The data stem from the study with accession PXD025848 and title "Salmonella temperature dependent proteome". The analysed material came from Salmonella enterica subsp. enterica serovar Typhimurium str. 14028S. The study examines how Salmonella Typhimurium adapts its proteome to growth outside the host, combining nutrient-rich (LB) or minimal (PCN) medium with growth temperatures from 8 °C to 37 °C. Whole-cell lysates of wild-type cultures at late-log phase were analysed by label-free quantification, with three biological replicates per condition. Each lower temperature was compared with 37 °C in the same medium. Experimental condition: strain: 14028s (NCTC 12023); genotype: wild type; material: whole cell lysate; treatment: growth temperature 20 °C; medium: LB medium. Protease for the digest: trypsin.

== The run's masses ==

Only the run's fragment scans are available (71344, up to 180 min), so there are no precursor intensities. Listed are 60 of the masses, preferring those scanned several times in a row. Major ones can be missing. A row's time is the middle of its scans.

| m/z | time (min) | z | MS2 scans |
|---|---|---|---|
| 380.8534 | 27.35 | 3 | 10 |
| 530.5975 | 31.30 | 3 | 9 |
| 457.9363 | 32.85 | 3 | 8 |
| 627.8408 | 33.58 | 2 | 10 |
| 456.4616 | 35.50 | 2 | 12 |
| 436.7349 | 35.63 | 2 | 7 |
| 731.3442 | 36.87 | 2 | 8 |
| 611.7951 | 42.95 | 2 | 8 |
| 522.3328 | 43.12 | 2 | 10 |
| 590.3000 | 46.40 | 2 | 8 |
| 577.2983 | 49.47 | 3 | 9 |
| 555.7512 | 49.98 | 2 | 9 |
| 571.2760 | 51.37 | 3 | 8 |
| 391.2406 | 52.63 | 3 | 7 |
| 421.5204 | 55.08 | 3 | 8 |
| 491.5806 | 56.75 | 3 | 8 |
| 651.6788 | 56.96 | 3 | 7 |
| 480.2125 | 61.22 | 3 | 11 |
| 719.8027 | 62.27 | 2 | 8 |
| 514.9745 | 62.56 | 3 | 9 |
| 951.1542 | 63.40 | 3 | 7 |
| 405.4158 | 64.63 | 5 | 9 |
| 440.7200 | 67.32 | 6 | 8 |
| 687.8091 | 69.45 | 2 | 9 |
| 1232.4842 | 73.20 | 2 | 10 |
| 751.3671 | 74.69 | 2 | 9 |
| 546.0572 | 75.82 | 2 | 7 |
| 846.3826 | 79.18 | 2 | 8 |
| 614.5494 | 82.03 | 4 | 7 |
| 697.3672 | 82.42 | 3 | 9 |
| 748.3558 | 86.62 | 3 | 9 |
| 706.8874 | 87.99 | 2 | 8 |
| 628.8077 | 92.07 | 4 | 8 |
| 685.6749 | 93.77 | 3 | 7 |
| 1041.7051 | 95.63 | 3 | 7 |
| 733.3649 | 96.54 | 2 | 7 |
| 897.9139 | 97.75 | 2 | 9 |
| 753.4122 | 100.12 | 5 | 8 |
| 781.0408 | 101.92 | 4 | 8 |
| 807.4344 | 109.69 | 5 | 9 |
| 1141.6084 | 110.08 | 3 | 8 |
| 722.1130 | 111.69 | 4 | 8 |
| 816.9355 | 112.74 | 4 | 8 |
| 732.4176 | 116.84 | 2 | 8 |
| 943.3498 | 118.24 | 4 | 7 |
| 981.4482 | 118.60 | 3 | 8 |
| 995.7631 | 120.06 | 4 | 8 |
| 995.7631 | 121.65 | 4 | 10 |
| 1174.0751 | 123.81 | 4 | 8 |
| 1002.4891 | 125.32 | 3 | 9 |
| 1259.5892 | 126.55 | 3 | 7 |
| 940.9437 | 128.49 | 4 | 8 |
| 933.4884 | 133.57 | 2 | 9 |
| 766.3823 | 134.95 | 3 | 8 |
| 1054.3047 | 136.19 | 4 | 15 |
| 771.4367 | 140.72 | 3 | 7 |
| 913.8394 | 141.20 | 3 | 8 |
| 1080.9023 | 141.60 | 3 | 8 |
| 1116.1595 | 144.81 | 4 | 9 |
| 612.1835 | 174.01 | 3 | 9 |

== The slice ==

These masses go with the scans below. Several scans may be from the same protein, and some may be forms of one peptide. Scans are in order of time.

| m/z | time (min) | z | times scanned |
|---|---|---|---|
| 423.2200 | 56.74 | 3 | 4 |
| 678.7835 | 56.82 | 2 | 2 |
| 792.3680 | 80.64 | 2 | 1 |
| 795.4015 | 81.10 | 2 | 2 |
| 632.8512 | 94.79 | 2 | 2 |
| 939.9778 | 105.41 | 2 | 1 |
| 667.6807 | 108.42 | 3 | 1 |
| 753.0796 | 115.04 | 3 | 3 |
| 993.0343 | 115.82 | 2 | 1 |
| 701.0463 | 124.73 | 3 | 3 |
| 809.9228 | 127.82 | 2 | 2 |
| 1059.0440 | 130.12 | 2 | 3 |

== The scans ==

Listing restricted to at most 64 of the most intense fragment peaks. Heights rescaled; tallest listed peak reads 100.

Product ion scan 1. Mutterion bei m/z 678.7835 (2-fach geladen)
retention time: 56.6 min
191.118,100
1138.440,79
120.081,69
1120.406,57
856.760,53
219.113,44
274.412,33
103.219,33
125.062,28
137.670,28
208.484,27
First choice: AFEADC[Carbamidomethyl]NC[Carbamidomethyl]ELK - 0.40; alternatively none of these - 0.60
Peak annotations: 1138.440 -> y9; 219.113 -> b2; 191.118 -> a2; 120.081 -> imm(F)

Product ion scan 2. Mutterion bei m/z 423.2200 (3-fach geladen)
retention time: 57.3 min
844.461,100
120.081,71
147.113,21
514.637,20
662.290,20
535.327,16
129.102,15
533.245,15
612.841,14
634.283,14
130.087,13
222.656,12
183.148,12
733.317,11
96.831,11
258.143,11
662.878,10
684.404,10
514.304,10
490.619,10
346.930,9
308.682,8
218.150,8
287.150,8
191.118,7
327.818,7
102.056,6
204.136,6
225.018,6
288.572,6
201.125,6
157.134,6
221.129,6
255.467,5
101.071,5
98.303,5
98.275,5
First choice: FRNDEAFLQK - 0.90
Peak annotations: 147.113 -> y1; 535.327 -> y4; 533.245 -> b4; 662.290 -> b5; 733.317 -> b6; 129.102 -> y1-H2O; 130.087 -> y1-NH3; 258.143 -> y2-NH3; 287.150 -> b2-NH3; 101.071 -> imm(Q); 102.056 -> imm(E); 120.081 -> imm(F)

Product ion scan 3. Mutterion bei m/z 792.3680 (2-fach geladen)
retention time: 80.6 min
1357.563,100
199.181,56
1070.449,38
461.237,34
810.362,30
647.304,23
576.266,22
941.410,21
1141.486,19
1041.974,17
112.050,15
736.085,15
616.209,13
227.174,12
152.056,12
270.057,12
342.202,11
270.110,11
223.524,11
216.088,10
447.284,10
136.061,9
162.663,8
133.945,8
First choice: LIDTAEMYADGGAEK - 0.99
Peak annotations: 461.237 -> y5; 576.266 -> y6; 647.304 -> y7; 810.362 -> y8; 941.410 -> y9; 1070.449 -> y10; 1141.486 -> y11; 1357.563 -> y13; 227.174 -> b2; 342.202 -> b3; 199.181 -> a2

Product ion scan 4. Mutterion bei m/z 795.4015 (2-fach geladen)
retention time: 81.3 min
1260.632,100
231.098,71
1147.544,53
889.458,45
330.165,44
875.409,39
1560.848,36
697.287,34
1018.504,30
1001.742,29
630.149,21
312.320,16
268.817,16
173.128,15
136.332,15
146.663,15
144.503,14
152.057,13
First choice: TEVIEESEGEVAGIK - 0.90
Peak annotations: 889.458 -> y9; 1018.504 -> y10; 1147.544 -> y11; 1260.632 -> y12; 231.098 -> b2; 330.165 -> b3

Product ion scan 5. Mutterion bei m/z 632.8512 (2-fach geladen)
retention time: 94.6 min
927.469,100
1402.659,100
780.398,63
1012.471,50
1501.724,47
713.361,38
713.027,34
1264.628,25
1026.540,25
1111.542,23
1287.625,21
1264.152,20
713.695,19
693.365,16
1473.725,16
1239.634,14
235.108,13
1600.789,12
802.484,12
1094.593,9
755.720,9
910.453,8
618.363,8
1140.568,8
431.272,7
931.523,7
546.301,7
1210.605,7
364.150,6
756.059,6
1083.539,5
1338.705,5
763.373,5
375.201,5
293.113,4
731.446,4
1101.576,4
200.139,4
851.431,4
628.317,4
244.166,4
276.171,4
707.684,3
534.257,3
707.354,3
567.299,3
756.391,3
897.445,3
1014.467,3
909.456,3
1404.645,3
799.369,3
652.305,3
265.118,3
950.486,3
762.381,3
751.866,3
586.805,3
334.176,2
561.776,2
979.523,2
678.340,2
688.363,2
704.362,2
First choice: AVYEAIGFVAKP - 0.90
Peak annotations: 244.166 -> y2; 618.363 -> y6; 731.446 -> y7; 802.484 -> y8; 931.523 -> y9; 1094.593 -> y10; 334.176 -> b3; 534.257 -> b5; 704.362 -> b7; 851.431 -> b8
Likely also present: DFKPTRELNADDVVFSFDRQK [z=4] - 431.272 -> y3; 546.301 -> y4; 693.365 -> y5; 780.398 -> y6; 927.469 -> y7; 1026.540 -> y8; 1101.576 -> b9; 1402.659 -> b12; 1501.724 -> b13; 1600.789 -> b14

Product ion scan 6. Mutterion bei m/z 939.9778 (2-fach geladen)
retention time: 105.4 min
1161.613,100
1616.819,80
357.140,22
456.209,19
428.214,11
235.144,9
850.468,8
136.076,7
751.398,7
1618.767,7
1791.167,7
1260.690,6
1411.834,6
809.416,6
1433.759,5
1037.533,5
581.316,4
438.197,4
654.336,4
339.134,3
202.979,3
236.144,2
First choice: YVPSGDVPDVVQESFIK - 0.90
Peak annotations: 751.398 -> y6; 850.468 -> y7; 1161.613 -> y10; 581.316 -> y10^2+; 1260.690 -> y11; 1616.819 -> y15; 235.144 -> a2; 357.140 -> int. PSGD; 456.209 -> int. PSGDV; 136.076 -> imm(Y)

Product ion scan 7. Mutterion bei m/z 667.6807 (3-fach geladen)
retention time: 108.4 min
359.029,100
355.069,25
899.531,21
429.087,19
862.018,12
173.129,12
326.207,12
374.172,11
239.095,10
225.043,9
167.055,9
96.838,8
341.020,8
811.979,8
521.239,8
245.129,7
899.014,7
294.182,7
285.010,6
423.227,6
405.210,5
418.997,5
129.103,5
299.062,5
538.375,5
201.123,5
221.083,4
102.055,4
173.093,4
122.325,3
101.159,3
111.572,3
First choice: not identified

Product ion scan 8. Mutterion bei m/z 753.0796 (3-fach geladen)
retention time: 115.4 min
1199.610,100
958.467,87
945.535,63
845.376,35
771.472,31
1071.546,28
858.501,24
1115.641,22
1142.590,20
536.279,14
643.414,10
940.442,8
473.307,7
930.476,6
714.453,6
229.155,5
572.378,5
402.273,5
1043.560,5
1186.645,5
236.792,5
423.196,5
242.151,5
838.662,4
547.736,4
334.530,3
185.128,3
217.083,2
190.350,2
First choice: RLMEEEGILAGISSGAAVAAALK - 0.99
Peak annotations: 402.273 -> y4; 473.307 -> y5; 572.378 -> y6; 643.414 -> y7; 714.453 -> y8; 771.472 -> y9; 858.501 -> y10; 945.535 -> y11; 1115.641 -> y13; 845.376 -> b7; 423.196 -> b7^2+; 958.467 -> b8; 1071.546 -> b9; 536.279 -> b9^2+; 1142.590 -> b10; 1199.610 -> b11; 930.476 -> a8; 1043.560 -> a9; 185.128 -> int. LA; 242.151 -> int. LAG

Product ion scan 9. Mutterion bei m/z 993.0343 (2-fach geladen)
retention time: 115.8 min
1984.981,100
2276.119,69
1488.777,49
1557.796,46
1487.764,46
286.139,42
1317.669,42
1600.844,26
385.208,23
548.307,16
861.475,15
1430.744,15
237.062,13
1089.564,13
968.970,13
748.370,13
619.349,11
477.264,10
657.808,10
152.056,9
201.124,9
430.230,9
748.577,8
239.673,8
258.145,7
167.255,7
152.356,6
First choice: ADVVLGLDNNLLEAATQTK - 0.99
Peak annotations: 477.264 -> y4; 548.307 -> y5; 619.349 -> y6; 748.370 -> y7; 861.475 -> y8; 1317.669 -> y12; 1430.744 -> y13; 1487.764 -> y14; 1600.844 -> y15; 286.139 -> b3; 385.208 -> b4; 258.145 -> a3; 1488.777 -> y14 M+1

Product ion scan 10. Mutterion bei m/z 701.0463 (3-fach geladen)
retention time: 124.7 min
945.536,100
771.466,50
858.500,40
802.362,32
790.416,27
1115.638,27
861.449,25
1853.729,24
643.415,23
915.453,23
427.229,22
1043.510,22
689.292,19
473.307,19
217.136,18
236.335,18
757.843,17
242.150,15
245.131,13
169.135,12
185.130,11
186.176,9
Relative to scan 8, the neutral mass is about 156.10 Da lighter. The peaks in common include that scan's y5, y7, y9, y10, y11 and y13. Shifted by that mass: that scan's b7 to 689.292 (b6 here), b8 to 802.362 (b7 here), b9 to 915.453 (b8 here), b11 to 1043.510 (b10 here).
First choice: LMEEEGILAGISSGAAVAAALK - 0.99
Peak annotations: 473.307 -> y5; 643.415 -> y7; 771.466 -> y9; 858.500 -> y10; 945.536 -> y11; 1115.638 -> y13; 245.131 -> b2; 689.292 -> b6; 802.362 -> b7; 915.453 -> b8; 1043.510 -> b10; 217.136 -> a2; 242.150 -> int. LAG

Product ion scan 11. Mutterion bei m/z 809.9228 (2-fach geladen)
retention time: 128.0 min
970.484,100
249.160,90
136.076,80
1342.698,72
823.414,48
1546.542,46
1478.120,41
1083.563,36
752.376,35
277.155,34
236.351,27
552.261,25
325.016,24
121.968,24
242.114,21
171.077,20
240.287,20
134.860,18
First choice: YLSTALFADLFTEK - 0.90
Peak annotations: 752.376 -> y6; 823.414 -> y7; 970.484 -> y8; 1083.563 -> y9; 1342.698 -> y12; 277.155 -> b2; 249.160 -> a2; 136.076 -> imm(Y)

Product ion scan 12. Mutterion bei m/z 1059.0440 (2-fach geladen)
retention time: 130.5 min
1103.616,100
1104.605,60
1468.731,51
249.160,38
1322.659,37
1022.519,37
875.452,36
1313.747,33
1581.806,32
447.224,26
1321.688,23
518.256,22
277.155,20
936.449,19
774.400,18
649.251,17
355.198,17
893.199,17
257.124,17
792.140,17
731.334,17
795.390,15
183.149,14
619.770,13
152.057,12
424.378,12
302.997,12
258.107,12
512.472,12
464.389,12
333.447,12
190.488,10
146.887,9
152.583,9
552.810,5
Compared with scan 11, the neutral mass is about 498.24 Da heavier. The peaks in common include scan 11's b2. Shifted by that mass: scan 11's y8 to 1468.731 (y12 here), y9 to 1581.806 (y13 here).
First choice: YLSTALFADLFTEKELQQ - 0.90
Peak annotations: 774.400 -> y6; 875.452 -> y7; 1022.519 -> y8; 1468.731 -> y12; 1581.806 -> y13; 277.155 -> b2; 257.124 -> y2-H2O; 258.107 -> y2-NH3; 447.224 -> b4-H2O; 518.256 -> b5-H2O; 249.160 -> a2

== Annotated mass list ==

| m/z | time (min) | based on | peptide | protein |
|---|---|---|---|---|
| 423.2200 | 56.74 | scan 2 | FRNDEAFLQK | trpS |
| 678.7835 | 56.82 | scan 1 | AFEADC[Carbamidomethyl]NC[Carbamidomethyl]ELK (only a guess) | thiB, if the peptide is right |
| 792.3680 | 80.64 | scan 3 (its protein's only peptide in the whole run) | LIDTAEMYADGGAEK | Aldehyde reductase (A0A0F6B0L4) (rests on one peptide) |
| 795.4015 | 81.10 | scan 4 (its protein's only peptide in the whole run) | TEVIEESEGEVAGIK | prfB (rests on one peptide) |
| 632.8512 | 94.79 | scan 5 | AVYEAIGFVAKP | trpS |
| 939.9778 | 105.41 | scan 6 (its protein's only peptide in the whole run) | YVPSGDVPDVVQESFIK | rpoE (rests on one peptide) |
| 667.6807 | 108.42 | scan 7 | not assigned | - |
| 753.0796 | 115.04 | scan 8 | RLMEEEGILAGISSGAAVAAALK | cysK |
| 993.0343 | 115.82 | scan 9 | ADVVLGLDNNLLEAATQTK | thiB |
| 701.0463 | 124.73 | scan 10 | LMEEEGILAGISSGAAVAAALK | cysK |
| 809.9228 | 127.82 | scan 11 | YLSTALFADLFTEK | cysK |
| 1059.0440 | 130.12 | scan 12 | YLSTALFADLFTEKELQQ | cysK |

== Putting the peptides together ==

- Scans 2 and 5: 2 peptides of Tryptophan--tRNA ligase (trpS, P0A2P2). These scans cover residues 295-304 and 323-334 of its 334 residues.
- Scans 8, 10, 11 and 12: 4 peptides of Cysteine synthase A (cysK, P0A1E3). These scans cover residues 261-283 and 306-323 of its 323 residues.